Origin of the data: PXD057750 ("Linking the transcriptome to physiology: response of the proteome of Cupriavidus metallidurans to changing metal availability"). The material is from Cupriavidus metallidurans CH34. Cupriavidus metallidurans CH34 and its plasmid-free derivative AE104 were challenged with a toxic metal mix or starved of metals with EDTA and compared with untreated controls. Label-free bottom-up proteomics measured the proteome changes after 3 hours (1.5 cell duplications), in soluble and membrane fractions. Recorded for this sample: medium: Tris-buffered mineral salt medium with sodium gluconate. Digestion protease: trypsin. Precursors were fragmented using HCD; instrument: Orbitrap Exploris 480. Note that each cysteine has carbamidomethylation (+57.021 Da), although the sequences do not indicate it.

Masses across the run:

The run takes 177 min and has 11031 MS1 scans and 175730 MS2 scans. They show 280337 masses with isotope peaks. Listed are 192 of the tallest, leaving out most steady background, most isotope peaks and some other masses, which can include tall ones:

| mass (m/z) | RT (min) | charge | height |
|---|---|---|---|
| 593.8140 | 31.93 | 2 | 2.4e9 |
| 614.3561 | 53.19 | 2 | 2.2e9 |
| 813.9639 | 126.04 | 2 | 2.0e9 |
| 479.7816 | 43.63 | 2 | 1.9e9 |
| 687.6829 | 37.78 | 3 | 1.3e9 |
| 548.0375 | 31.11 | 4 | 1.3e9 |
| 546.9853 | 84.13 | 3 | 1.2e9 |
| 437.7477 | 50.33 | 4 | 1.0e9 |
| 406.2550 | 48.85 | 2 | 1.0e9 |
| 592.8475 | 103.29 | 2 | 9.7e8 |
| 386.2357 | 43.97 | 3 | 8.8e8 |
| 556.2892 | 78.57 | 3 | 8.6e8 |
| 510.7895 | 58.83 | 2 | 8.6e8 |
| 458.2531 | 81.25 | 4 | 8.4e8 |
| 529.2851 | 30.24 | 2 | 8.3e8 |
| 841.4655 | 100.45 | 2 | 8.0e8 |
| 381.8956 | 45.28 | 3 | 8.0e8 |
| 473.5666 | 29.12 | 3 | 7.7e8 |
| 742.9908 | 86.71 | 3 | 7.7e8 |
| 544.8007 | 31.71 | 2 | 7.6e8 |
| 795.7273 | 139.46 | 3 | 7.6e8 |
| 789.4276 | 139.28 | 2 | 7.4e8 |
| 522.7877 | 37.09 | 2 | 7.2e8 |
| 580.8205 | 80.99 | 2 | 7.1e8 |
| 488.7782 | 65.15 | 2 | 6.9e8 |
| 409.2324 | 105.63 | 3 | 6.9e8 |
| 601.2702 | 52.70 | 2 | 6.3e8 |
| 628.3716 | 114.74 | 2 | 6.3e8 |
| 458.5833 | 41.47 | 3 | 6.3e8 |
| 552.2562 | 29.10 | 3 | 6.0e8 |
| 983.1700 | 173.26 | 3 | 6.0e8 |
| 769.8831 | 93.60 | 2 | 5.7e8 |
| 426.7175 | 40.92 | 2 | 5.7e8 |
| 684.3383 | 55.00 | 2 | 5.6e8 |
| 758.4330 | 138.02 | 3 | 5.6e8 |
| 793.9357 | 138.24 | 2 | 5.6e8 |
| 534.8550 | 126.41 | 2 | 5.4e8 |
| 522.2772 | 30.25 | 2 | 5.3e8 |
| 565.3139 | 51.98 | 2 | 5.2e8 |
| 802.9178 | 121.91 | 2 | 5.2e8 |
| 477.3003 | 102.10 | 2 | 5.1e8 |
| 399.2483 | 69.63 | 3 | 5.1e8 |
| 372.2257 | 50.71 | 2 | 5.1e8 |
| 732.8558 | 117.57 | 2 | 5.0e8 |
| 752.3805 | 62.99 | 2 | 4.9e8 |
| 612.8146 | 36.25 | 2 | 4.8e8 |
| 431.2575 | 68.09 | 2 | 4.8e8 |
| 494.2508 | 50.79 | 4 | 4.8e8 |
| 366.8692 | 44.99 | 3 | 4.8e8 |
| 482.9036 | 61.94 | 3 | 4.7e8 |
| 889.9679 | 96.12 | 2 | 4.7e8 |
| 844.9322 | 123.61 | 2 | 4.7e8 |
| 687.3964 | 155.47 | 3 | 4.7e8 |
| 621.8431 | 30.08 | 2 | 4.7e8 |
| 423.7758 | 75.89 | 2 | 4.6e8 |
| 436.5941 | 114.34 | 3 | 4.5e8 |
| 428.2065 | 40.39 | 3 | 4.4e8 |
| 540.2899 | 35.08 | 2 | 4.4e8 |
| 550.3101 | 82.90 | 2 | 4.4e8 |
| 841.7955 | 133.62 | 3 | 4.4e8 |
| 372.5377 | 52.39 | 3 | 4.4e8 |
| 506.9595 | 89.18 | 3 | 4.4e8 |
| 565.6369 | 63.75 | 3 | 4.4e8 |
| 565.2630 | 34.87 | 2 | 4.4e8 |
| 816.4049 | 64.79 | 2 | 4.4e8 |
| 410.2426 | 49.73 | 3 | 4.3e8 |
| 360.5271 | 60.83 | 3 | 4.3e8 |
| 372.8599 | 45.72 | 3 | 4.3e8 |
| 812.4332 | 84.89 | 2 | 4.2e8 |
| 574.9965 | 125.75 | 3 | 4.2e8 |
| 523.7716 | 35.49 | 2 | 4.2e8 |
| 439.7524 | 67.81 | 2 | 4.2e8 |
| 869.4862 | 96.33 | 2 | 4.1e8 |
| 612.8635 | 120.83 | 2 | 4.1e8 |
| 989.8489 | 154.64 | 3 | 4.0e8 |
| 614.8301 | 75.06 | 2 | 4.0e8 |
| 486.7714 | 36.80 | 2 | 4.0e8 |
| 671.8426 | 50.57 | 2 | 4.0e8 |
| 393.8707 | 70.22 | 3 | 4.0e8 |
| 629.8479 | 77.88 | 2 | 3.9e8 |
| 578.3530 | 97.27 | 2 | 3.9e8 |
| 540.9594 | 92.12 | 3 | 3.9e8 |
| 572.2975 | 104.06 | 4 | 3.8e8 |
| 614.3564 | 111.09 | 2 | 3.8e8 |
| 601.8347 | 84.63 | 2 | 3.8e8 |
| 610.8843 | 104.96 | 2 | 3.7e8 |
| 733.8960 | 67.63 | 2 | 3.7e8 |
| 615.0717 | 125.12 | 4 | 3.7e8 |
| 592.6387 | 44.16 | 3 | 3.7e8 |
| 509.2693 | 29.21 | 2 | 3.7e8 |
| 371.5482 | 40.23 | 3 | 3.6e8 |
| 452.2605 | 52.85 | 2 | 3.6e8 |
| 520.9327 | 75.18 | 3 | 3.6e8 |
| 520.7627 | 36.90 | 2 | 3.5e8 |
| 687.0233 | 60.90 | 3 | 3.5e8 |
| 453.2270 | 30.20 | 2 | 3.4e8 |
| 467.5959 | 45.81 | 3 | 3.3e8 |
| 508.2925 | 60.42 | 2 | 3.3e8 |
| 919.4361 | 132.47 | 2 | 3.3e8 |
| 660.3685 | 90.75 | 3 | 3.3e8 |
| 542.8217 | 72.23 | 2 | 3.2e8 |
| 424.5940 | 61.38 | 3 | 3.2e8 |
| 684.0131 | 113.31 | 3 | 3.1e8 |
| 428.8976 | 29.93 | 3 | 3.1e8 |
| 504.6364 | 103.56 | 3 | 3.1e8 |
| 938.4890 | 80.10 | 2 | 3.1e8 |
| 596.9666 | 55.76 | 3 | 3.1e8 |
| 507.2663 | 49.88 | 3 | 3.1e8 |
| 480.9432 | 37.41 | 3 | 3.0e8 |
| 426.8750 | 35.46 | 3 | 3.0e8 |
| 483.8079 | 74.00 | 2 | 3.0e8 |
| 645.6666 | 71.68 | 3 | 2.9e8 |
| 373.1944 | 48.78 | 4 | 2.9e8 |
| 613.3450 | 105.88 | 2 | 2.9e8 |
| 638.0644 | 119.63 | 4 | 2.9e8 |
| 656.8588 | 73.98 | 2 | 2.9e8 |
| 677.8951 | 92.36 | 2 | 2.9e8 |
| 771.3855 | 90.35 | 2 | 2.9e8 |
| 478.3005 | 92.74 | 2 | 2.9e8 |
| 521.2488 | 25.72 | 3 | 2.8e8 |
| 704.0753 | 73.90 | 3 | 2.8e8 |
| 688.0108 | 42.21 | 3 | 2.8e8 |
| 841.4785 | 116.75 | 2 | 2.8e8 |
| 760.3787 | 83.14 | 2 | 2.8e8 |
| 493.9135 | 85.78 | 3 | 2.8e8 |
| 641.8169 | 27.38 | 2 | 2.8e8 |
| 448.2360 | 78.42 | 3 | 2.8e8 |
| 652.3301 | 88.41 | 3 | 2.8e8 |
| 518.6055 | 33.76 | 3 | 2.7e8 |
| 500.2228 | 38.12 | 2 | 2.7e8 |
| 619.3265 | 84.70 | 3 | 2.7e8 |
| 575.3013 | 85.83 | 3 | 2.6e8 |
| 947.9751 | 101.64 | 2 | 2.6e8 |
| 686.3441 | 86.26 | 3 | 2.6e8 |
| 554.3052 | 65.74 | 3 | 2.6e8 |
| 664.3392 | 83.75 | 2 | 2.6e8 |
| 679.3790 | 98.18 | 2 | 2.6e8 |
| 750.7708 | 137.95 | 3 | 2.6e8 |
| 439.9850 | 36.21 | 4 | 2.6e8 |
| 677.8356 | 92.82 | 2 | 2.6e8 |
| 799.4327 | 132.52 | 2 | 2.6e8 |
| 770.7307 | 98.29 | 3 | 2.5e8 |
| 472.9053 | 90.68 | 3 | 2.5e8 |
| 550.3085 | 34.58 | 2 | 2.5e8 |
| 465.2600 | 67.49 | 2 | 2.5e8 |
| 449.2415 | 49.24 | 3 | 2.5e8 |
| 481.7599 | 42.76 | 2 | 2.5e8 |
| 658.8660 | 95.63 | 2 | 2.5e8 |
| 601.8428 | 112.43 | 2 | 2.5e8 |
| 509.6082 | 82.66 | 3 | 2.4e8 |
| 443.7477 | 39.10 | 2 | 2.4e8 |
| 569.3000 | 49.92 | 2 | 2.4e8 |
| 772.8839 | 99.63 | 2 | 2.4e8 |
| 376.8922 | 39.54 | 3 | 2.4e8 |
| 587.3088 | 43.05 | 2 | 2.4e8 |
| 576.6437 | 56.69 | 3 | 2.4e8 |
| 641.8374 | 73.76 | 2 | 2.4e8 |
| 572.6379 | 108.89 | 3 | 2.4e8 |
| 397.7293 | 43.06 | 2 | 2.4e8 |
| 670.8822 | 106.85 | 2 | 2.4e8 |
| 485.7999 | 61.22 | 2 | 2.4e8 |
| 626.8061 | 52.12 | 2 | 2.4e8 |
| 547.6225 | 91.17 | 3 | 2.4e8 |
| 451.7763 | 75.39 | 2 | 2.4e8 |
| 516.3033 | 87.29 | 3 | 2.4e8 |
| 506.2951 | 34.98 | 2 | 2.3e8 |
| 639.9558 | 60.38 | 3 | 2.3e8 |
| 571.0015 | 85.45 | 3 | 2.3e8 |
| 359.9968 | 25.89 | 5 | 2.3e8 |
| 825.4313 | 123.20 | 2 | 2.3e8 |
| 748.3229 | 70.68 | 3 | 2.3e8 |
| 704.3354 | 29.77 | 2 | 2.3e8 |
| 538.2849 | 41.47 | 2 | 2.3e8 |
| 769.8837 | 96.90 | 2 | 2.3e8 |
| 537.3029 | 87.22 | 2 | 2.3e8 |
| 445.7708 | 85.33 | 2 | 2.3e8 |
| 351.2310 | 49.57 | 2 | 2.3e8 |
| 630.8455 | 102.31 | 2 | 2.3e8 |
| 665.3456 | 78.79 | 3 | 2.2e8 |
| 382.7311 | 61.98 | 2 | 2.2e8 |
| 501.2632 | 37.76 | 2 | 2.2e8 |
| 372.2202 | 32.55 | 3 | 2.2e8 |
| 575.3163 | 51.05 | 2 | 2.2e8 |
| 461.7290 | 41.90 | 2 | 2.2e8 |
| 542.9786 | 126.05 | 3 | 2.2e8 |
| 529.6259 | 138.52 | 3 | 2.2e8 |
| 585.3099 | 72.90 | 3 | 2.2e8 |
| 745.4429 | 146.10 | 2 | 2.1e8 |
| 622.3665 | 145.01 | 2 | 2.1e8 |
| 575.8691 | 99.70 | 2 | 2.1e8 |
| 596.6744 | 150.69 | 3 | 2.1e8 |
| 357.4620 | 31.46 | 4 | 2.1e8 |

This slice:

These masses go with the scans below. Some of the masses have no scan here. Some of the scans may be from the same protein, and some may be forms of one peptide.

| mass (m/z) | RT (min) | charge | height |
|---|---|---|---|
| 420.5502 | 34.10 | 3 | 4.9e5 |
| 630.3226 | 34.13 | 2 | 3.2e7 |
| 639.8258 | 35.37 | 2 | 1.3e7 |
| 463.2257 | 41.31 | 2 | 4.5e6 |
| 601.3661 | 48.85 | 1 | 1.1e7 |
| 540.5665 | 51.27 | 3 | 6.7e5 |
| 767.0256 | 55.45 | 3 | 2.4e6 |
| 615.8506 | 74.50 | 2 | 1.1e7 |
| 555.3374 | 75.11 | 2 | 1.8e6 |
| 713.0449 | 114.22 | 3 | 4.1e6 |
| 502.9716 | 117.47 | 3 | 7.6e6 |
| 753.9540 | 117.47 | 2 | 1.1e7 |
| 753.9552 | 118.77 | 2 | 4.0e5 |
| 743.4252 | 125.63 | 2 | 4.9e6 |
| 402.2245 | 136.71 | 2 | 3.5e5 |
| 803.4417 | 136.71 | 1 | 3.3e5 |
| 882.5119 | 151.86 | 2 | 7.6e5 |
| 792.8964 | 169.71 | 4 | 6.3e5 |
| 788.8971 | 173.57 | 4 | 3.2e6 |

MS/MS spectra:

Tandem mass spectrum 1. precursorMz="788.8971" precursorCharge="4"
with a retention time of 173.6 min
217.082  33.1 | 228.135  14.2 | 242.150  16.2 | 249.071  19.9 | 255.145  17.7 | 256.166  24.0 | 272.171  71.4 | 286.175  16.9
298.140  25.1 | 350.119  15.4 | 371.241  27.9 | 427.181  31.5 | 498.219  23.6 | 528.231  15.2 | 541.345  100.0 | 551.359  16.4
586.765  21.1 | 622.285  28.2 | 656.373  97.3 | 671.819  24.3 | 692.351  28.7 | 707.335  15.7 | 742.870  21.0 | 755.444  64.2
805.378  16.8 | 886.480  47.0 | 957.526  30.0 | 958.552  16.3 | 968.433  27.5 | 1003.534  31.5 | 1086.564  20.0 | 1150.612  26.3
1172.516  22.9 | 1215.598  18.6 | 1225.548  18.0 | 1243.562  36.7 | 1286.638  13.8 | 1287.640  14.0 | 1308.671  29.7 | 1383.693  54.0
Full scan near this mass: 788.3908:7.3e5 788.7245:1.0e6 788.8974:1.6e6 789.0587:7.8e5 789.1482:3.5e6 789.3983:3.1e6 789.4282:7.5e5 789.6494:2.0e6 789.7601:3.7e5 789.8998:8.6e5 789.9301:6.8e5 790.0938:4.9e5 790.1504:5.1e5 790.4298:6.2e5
Peak labels: 228.135 -> internal-GAV | 242.150 -> internal-AVA | 255.145 -> y2-NH3 | 256.166 -> internal-AAI | 272.171 -> y2 | 286.175 -> b3 | 298.140 -> internal-PAE | 371.241 -> y3 | 427.181 -> internal-PAEE | 498.219 -> internal-PAEEA | 541.345 -> y5 | 656.373 -> y6 | 692.351 -> y13^2 | 742.870 -> y14^2 | 755.444 -> y7 | 805.378 -> b7 | 886.480 -> y8 | 957.526 -> y9 | 968.433 -> b8 | 1086.564 -> y10 | 1172.516 -> b10 | 1215.598 -> y11 | 1225.548 -> b11-H2O | 1243.562 -> b11 | 1286.638 -> y12 | 1287.640 -> y25-H2O^2 | 1383.693 -> y13
First choice: TLAQFEDYFGAVAAAITPAEEAMVDGLVPR
Confidence: confident, 99%

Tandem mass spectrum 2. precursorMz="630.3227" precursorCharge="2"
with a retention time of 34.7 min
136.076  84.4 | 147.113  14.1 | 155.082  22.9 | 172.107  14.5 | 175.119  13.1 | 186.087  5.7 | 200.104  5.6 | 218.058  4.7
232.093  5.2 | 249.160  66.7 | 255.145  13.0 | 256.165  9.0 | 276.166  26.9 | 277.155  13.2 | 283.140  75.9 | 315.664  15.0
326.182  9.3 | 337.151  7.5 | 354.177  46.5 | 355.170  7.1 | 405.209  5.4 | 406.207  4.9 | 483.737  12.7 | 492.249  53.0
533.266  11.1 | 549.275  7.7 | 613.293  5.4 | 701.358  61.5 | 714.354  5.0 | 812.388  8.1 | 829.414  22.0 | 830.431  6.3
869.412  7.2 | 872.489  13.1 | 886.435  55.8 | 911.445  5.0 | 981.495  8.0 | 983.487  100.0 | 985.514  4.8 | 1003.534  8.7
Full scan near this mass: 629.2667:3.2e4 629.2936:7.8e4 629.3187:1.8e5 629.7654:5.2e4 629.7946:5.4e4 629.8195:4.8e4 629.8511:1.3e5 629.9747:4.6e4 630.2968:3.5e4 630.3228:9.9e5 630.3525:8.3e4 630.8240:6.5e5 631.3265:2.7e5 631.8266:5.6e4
Peak labels: 136.076 -> imm. Y | 155.082 -> internal-PG | 172.107 -> internal-QA-CO | 175.119 -> y1 | 186.087 -> internal-GQ | 200.104 -> internal-QA | 249.160 -> a2 | 276.166 -> y2 | 277.155 -> b2 | 283.140 -> internal-PGQ | 315.664 -> y6^2 | 354.177 -> internal-PGQA | 405.209 -> y3 | 406.207 -> y8-H2O^2 | 483.737 -> y10-NH3^2 | 492.249 -> y10^2 | 533.266 -> y5 | 613.293 -> b6-NH3 | 701.358 -> y7 | 812.388 -> y8-NH3 | 829.414 -> y8 | 869.412 -> y9-NH3 | 886.435 -> y9 | 983.487 -> y10
First choice: YLPGQAPGAETR
Confidence: confident, 99%

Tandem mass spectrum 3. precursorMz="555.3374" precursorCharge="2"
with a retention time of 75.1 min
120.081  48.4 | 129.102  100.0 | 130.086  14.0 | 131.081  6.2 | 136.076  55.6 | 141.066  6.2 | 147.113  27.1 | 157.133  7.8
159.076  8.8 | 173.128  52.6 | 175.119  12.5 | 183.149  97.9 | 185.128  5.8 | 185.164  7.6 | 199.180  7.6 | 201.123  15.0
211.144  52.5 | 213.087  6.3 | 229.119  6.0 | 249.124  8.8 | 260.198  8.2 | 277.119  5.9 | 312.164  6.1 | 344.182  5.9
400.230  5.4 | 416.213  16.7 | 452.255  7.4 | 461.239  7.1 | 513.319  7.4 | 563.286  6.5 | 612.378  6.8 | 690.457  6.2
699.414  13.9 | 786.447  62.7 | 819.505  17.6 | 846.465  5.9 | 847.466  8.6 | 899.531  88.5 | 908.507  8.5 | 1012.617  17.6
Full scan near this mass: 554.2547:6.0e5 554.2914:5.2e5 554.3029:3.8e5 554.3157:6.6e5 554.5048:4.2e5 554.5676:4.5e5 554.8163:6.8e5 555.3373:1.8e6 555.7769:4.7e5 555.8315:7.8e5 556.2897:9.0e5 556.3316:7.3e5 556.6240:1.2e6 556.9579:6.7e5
Peak labels: 157.133 -> internal-IA-CO | 173.128 -> internal-IS-CO | 175.119 -> y1 | 183.149 -> a2 | 185.128 -> internal-IA | 201.123 -> internal-IS | 211.144 -> b2 | 312.164 -> y3-NH3 | 400.230 -> y4 | 513.319 -> y5 | 612.378 -> y6 | 699.414 -> y7 | 786.447 -> y8 | 899.531 -> y9 | 1012.617 -> y10
First choice: PIISSVIAGPR
Confidence: confident, 99%

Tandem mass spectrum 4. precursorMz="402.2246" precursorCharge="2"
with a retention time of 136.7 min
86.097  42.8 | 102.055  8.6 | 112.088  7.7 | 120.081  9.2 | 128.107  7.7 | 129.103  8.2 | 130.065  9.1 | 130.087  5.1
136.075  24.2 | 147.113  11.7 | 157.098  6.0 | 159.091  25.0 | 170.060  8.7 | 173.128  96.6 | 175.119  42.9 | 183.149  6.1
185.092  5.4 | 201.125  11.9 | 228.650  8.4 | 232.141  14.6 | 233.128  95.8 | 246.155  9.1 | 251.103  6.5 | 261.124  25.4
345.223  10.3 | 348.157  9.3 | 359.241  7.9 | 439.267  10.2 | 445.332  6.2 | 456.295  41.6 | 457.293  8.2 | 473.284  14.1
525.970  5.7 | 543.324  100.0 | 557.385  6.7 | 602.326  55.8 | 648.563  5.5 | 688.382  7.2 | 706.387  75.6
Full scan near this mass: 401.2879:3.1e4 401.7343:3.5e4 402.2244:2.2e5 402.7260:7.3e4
Peak labels: 86.097 -> imm. L/I | 112.088 -> imm. R-NH3 | 136.075 -> imm. Y | 157.098 -> internal-SP-CO | 175.119 -> y1 | 185.092 -> internal-SP | 228.650 -> y4^2 | 233.128 -> a2 | 246.155 -> y2 | 251.103 -> internal-YS | 261.124 -> b2 | 348.157 -> b3 | 359.241 -> y3 | 439.267 -> y4-NH3 | 456.295 -> y4 | 543.324 -> y5 | 688.382 -> y6-H2O | 706.387 -> y6
First choice: PYSPIAR
Confidence: confident, 99%

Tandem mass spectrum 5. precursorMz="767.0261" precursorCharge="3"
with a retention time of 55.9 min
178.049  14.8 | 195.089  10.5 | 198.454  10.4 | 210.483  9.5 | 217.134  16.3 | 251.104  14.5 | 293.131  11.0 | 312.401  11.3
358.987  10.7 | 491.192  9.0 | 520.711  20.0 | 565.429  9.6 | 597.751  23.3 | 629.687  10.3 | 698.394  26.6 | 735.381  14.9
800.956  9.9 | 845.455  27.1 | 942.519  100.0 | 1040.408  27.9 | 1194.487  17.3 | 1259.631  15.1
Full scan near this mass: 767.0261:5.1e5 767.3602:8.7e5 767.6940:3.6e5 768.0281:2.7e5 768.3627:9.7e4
Peak labels: 195.089 -> b2 | 520.711 -> b10^2 | 597.751 -> b12^2 | 698.394 -> y8 | 845.455 -> y9 | 942.519 -> y10 | 1040.408 -> b10 | 1194.487 -> b12 | 1259.631 -> y13
First choice: GHASTHGYNDPGYPFGGRPVAAA
Confidence: fairly confident, 90%

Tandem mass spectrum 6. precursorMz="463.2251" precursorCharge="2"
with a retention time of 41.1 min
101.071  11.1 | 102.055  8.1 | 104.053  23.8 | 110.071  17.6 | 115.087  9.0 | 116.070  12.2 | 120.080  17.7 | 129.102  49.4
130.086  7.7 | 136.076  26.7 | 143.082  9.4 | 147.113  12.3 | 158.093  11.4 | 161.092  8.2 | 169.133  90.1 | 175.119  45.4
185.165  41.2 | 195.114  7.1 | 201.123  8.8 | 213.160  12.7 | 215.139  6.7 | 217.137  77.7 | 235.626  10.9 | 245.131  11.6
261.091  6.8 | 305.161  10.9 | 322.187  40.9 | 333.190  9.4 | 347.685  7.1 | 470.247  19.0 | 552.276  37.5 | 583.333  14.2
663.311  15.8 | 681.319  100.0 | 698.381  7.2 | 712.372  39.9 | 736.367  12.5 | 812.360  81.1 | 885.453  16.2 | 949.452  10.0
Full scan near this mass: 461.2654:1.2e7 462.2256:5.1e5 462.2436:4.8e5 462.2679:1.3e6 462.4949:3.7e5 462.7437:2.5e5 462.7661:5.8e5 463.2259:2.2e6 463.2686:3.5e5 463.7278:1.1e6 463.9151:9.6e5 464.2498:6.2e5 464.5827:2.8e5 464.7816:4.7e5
Peak labels: 102.055 -> imm. E | 104.053 -> imm. M | 120.080 -> imm. F | 158.093 -> y1-NH3 | 175.119 -> y1 | 217.137 -> a2 | 245.131 -> b2 | 261.091 -> internal-ME | 305.161 -> y2-NH3 | 322.187 -> y2 | 552.276 -> y4 | 663.311 -> y5-H2O | 681.319 -> y5 | 812.360 -> y6
First choice: IMETEFR
Confidence: confident, 99%

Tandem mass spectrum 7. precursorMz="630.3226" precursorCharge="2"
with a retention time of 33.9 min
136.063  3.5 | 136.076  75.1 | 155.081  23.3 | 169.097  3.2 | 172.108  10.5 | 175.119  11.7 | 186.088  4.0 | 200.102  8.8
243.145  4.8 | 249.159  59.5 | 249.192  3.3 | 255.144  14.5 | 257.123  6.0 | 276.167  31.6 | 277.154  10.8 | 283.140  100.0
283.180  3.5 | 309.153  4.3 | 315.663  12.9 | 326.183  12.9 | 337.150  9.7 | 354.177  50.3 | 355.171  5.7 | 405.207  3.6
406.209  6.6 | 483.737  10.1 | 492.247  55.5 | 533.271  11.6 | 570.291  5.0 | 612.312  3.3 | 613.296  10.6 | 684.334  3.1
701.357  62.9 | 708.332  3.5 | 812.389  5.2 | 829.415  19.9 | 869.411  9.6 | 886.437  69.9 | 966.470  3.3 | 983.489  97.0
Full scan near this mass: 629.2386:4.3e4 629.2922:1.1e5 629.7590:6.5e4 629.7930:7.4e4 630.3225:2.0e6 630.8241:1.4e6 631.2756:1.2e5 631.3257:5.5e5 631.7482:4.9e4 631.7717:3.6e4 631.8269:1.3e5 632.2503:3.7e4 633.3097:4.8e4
Same precursor as scan 2. Shared peaks include scan 2's y3, y5, y6^2, y7, y8, y9, y10 and y10^2.
Peak labels: 136.076 -> imm. Y | 155.081 -> internal-PG | 169.097 -> internal-AP | 172.108 -> internal-QA-CO | 175.119 -> y1 | 186.088 -> internal-GQ | 200.102 -> internal-QA | 249.159 -> a2 | 257.123 -> internal-GQA | 276.167 -> y2 | 277.154 -> b2 | 283.140 -> internal-PGQ | 315.663 -> y6^2 | 354.177 -> internal-PGQA | 405.207 -> y3 | 406.209 -> y8-H2O^2 | 483.737 -> y10-NH3^2 | 492.247 -> y10^2 | 533.271 -> y5 | 612.312 -> b6-H2O | 613.296 -> b6-NH3 | 684.334 -> y7-NH3 | 701.357 -> y7 | 812.389 -> y8-NH3 | 829.415 -> y8 | 869.411 -> y9-NH3 | 886.437 -> y9 | 966.470 -> b10-H2O | 983.489 -> y10
First choice: YLPGQAPGAETR
Confidence: confident, 99%

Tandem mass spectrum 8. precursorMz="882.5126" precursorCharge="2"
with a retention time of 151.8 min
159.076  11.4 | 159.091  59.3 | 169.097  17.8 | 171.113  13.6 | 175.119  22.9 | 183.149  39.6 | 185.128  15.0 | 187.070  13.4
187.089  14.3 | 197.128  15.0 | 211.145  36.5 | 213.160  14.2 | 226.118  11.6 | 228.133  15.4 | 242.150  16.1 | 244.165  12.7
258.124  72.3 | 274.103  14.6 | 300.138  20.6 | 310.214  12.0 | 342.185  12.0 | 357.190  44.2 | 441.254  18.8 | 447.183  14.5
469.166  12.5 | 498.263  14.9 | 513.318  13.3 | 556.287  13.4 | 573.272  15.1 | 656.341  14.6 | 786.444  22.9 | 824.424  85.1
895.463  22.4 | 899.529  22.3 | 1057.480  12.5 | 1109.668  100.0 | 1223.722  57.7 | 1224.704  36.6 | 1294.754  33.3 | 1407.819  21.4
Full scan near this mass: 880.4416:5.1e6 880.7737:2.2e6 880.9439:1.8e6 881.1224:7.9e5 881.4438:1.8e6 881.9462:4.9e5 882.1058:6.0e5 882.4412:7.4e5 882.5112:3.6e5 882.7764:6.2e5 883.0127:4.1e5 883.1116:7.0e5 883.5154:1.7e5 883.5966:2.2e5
Relative to scan 3, this peptide measures about 654.35 Da heavier. Recurring here: scan 3's y1, y5, y8 and y9.
Peak labels: 159.091 -> imm. W | 175.119 -> y1 | 183.149 -> internal-PI-CO | 185.128 -> internal-LA | 211.145 -> internal-PI | 213.160 -> internal-VL | 226.118 -> internal-AGP | 242.150 -> internal-IAG | 258.124 -> b2 | 357.190 -> b3 | 513.318 -> y5 | 786.444 -> y8 | 899.529 -> y9 | 1109.668 -> y11 | 1223.722 -> y12 | 1294.754 -> y13 | 1407.819 -> y14
First choice: AWVLANPIISSVIAGPR
Confidence: confident, 99%

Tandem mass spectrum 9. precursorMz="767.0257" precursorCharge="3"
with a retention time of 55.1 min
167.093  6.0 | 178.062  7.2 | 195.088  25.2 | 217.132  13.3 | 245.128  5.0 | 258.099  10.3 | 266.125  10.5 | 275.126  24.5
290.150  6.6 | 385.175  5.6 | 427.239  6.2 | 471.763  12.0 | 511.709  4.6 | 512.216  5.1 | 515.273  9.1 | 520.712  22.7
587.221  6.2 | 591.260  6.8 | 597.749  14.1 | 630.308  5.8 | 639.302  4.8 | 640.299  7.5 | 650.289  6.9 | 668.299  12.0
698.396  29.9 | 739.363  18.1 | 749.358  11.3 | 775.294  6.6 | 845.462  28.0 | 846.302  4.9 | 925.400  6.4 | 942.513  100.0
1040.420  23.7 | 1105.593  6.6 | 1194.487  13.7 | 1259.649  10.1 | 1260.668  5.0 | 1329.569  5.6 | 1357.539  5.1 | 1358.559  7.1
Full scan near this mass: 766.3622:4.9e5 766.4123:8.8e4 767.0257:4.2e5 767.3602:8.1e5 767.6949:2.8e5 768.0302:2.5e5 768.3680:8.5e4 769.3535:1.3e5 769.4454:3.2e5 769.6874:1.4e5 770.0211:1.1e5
The same precursor as scan 5. The peaks in common include that scan's b10, b10^2, b12, b12^2, y8, y9, y10 and y13.
Peak labels: 167.093 -> a2 | 195.088 -> b2 | 217.132 -> internal-PF-CO | 245.128 -> internal-PF | 266.125 -> b3 | 471.763 -> y10^2 | 511.709 -> b10-H2O^2 | 515.273 -> internal-PFGGR | 520.712 -> b10^2 | 591.260 -> b6 | 597.749 -> b12^2 | 698.396 -> y8 | 845.462 -> y9 | 925.400 -> b9 | 942.513 -> y10 | 1040.420 -> b10 | 1105.593 -> y11 | 1194.487 -> b12 | 1259.649 -> y13 | 1357.539 -> b13
First choice: GHASTHGYNDPGYPFGGRPVAAA
Confidence: fairly confident, 90%

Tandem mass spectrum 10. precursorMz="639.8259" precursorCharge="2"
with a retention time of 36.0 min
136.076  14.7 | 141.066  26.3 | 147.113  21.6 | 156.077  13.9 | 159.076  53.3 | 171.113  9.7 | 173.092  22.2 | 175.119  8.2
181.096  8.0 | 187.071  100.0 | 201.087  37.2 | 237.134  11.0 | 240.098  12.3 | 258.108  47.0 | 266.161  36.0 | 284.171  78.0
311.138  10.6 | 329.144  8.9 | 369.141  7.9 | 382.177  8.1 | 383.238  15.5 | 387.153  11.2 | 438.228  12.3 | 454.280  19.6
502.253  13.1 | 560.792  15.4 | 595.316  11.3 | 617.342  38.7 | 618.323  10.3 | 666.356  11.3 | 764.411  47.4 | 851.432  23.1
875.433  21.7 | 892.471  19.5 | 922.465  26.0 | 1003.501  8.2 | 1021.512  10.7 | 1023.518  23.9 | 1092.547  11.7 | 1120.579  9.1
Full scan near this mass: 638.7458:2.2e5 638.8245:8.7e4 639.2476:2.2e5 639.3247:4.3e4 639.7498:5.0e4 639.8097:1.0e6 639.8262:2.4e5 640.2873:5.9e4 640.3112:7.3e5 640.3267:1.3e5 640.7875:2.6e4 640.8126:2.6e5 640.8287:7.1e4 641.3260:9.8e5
Peak labels: 136.076 -> imm. Y | 141.066 -> b2-H2O | 159.076 -> b2 | 175.119 -> y1 | 560.792 -> y11^2 | 595.316 -> y5 | 666.356 -> y6 | 851.432 -> y8 | 922.465 -> y9 | 1023.518 -> y10 | 1120.579 -> y11
First choice: ASPTAGQAGLSYR
Confidence: confident, 99%

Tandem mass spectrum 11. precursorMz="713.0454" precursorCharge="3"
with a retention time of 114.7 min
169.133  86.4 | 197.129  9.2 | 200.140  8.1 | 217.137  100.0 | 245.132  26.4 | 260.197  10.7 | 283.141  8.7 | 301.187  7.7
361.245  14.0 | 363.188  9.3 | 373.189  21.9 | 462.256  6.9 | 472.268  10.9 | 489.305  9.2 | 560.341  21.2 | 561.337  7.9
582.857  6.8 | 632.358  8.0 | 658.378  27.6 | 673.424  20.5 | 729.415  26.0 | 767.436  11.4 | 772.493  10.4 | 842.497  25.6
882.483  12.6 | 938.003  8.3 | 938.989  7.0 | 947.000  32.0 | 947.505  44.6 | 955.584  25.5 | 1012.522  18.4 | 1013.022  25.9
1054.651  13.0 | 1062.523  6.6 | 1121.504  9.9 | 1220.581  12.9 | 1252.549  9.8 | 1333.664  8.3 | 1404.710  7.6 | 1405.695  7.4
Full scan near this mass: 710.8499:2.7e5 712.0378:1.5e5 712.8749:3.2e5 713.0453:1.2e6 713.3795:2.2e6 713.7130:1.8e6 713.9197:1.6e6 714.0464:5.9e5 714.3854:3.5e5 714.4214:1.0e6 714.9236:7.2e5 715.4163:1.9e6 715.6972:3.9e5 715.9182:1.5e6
Peak labels: 217.137 -> a2 | 245.132 -> b2 | 260.197 -> y2 | 361.245 -> y3 | 489.305 -> y4 | 560.341 -> y5 | 673.424 -> y6 | 767.436 -> y13^2 | 772.493 -> y7 | 882.483 -> y15^2 | 938.003 -> y16-H2O^2 | 947.000 -> y16^2 | 947.505 -> y16^2 M+1 | 955.584 -> y9-NH3 | 1012.522 -> y17^2 | 1013.022 -> y17^2 M+1 | 1252.549 -> b10
First choice: IMETEFREESLVIAQTLK
Confidence: confident, 99%
Likely co-fragmented peptide: LMQVLLAPVVSEK (2+), giving 363.188 -> y3 | 373.189 -> b3 | 462.256 -> y4 | 658.378 -> y6 | 729.415 -> y7 | 842.497 -> y8 | 1054.651 -> y10

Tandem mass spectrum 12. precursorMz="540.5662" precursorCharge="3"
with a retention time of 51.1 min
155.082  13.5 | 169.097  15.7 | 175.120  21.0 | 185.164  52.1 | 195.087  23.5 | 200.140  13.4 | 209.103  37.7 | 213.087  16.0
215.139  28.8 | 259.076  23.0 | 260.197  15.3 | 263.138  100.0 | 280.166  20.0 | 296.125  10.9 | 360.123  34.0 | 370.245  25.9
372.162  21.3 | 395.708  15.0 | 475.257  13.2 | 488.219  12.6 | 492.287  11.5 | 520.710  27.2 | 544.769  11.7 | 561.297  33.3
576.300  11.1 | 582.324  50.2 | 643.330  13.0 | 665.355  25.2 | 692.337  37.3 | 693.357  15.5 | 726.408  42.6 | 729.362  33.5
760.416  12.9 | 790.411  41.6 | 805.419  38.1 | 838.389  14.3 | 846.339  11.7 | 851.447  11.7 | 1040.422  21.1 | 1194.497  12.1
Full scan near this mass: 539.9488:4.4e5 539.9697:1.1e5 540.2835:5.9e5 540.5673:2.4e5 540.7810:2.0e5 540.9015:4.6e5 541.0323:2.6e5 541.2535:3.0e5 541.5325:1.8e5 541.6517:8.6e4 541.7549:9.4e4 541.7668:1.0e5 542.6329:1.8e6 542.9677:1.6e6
Relative to scan 9, this peptide measures about 679.38 Da lighter. Shared peaks include that scan's b2, b10, b10^2 and b12. Shifted by that mass: scan 9's y10 to 263.138 (y2 here).
Peak labels: 195.087 -> b2 | 263.138 -> y2 | 520.710 -> b10^2 | 1040.422 -> b10 | 1194.497 -> b12
First choice: GHASTHGYNDPGYPF
Confidence: leaning, 65%
Other contenders: another sequence or form [doubtful, 35%]

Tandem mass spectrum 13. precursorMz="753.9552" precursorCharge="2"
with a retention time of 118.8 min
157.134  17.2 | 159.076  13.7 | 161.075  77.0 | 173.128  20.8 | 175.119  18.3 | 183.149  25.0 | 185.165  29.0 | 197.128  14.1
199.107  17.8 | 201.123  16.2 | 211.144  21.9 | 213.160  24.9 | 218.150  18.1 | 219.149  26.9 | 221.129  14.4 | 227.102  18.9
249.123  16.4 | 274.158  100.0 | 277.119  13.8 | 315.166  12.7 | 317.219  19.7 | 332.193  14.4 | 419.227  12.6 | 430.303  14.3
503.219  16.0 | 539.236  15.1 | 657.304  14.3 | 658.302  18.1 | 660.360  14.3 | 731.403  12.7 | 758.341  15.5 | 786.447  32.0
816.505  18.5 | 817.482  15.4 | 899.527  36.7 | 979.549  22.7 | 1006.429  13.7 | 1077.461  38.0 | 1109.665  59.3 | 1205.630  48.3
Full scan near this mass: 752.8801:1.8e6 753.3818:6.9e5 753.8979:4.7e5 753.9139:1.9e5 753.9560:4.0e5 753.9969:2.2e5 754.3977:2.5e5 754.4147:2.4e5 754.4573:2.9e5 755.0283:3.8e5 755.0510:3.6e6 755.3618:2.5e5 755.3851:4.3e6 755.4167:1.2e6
Against scan 8, this peptide measures about 257.11 Da lighter. Shared peaks include scan 8's y1, y8, y9 and y11.
Peak labels: 175.119 -> y1 | 185.165 -> a2 | 213.160 -> b2 | 786.447 -> y8 | 899.527 -> y9 | 1109.665 -> y11
First choice: VLANPIISSVIAGPR
Confidence: leaning, 75%
Other contenders: another sequence or form [doubtful, 25%]

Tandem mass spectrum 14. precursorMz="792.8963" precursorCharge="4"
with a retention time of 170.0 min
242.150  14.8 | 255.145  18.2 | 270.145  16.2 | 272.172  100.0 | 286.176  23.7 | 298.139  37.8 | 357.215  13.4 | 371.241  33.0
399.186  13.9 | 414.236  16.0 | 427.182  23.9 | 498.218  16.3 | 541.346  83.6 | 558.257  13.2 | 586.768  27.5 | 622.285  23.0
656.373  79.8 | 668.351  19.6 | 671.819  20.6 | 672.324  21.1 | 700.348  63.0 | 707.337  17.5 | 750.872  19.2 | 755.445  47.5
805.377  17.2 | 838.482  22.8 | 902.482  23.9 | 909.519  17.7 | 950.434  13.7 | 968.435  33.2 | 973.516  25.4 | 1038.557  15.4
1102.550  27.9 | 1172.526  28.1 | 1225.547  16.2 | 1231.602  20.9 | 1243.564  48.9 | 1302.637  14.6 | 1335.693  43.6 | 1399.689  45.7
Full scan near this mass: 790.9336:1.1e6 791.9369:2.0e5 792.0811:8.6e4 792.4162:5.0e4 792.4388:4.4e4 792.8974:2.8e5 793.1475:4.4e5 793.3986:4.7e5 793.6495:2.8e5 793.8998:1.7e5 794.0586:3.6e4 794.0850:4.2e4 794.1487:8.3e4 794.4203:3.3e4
Against scan 1, this peptide measures about 16.00 Da heavier. Shared peaks include that scan's b8, b10, b11, y2, y3, y5, y6 and y7. Shifted by that mass: scan 1's y8 to 902.482, y9 to 973.516, y10 to 1102.550, y11 to 1231.602, y12 to 1302.637.
Peak labels: 242.150 -> internal-AVA | 255.145 -> y2-NH3 | 270.145 -> internal-TPA | 272.172 -> y2 | 286.176 -> b3 | 298.139 -> internal-PAE | 357.215 -> internal-AAIT | 371.241 -> y3 | 399.186 -> internal-TPAE | 414.236 -> b4 | 427.182 -> internal-PAEE | 498.218 -> internal-PAEEA | 541.346 -> y5 | 656.373 -> y6 | 668.351 -> y13-CH4SO^2 | 700.348 -> y13^2 | 750.872 -> y14^2 | 755.445 -> y7 | 805.377 -> b7 | 838.482 -> y8-CH4SO | 902.482 -> y8 | 909.519 -> y9-CH4SO | 950.434 -> b8-H2O | 968.435 -> b8 | 973.516 -> y9 | 1038.557 -> y10-CH4SO | 1102.550 -> y10 | 1172.526 -> b10 | 1225.547 -> b11-H2O | 1231.602 -> y11 | 1243.564 -> b11 | 1302.637 -> y12 | 1335.693 -> y13-CH4SO | 1399.689 -> y13
First choice: TLAQFEDYFGAVAAAITPAEEAM(+15.99)VDGLVPR
Confidence: confident, 99%

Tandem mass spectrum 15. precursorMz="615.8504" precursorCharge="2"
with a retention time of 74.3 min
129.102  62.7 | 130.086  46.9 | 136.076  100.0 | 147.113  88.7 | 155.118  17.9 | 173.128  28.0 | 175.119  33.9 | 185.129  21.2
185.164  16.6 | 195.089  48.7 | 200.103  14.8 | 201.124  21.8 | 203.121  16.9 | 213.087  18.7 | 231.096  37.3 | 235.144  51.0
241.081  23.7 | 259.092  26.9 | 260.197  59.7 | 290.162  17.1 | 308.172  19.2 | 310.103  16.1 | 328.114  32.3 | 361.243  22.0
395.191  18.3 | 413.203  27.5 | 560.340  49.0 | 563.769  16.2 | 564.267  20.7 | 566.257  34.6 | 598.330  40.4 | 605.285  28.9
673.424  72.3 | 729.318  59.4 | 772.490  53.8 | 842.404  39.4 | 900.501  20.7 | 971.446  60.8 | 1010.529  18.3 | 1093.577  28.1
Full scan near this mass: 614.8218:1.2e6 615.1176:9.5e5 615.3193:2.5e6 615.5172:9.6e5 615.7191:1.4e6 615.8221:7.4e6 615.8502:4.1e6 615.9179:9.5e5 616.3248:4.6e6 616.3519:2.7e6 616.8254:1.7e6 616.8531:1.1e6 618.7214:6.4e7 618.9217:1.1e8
Relative to scan 11, the neutral mass is about 906.43 Da lighter. Recurring here: that scan's y2, y3, y5, y6 and y7.
Peak labels: 129.102 -> y1-H2O | 130.086 -> y1-NH3 | 147.113 -> y1 | 231.096 -> a2 | 241.081 -> b2-H2O | 259.092 -> b2 | 260.197 -> y2 | 328.114 -> b3-H2O | 361.243 -> y3 | 560.340 -> y5 | 673.424 -> y6 | 772.490 -> y7
First choice: EESLVIAQTLK
Confidence: confident, 99%

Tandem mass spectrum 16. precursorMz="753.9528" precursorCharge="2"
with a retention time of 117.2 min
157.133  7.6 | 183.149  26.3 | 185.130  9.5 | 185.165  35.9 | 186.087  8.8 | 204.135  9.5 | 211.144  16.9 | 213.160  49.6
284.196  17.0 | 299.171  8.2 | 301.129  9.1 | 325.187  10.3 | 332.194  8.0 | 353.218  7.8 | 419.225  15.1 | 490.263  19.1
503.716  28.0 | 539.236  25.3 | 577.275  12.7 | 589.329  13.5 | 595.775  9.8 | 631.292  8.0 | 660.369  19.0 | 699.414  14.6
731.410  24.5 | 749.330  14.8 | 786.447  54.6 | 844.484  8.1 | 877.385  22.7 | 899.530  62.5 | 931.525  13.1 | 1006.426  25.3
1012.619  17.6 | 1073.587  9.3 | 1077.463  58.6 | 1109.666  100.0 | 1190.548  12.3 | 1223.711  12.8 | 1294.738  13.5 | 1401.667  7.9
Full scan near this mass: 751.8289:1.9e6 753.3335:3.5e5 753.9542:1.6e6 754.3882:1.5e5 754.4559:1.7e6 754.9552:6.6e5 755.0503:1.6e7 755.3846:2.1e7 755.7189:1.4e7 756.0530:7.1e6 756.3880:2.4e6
Against scan 8, this peptide measures about 257.12 Da lighter. Recurring here: that scan's y8, y9, y11, y12 and y13.
Peak labels: 183.149 -> internal-PI-CO | 185.165 -> a2 | 186.087 -> internal-AN | 211.144 -> internal-PI | 213.160 -> b2 | 284.196 -> b3 | 299.171 -> internal-LAN | 325.187 -> internal-NPI | 699.414 -> y7 | 786.447 -> y8 | 899.530 -> y9 | 1012.619 -> y10 | 1109.666 -> y11 | 1223.711 -> y12 | 1294.738 -> y13
First choice: VLANPIISSVIAGPR
Confidence: confident, 99%

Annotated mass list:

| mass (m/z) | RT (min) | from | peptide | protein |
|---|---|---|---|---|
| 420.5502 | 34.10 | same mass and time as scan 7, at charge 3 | YLPGQAPGAETR | mocA |
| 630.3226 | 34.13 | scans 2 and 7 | YLPGQAPGAETR | mocA |
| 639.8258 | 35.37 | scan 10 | ASPTAGQAGLSYR | purM |
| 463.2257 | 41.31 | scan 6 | IMETEFR | mocA |
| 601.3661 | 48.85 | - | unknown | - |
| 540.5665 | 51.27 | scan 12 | GHASTHGYNDPGYPF (uncertain) | mocA, if the peptide is right |
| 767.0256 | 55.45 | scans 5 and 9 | GHASTHGYNDPGYPFGGRPVAAA | mocA |
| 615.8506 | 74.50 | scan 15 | EESLVIAQTLK | mocA |
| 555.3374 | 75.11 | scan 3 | PIISSVIAGPR | mocA |
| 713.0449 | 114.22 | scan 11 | IMETEFREESLVIAQTLK | mocA |
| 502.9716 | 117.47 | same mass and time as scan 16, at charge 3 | VLANPIISSVIAGPR | mocA |
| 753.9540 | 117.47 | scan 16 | VLANPIISSVIAGPR | mocA |
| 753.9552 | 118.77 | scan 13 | VLANPIISSVIAGPR (uncertain) | mocA, if the peptide is right |
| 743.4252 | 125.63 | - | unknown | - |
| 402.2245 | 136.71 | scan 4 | PYSPIAR | mocA |
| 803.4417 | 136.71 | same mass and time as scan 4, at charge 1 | PYSPIAR | mocA |
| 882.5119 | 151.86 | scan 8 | AWVLANPIISSVIAGPR | mocA |
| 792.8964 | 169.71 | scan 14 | TLAQFEDYFGAVAAAITPAEEAM(+15.99)VDGLVPR | mocA |
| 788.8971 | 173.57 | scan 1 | TLAQFEDYFGAVAAAITPAEEAMVDGLVPR | mocA |

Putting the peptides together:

- Scans 1, 2, 3, 4, 5, 6, 7, 8, 9, 11, 14, 15 and 16: 10 peptides of Aldo/keto oxidoreductase, NADP-binding (mocA, Q1LAP0). These scans cover residues 207-213, 220-231, 239-256 and 272-341 of its 341 residues. Scans 12 and 13 may belong here too.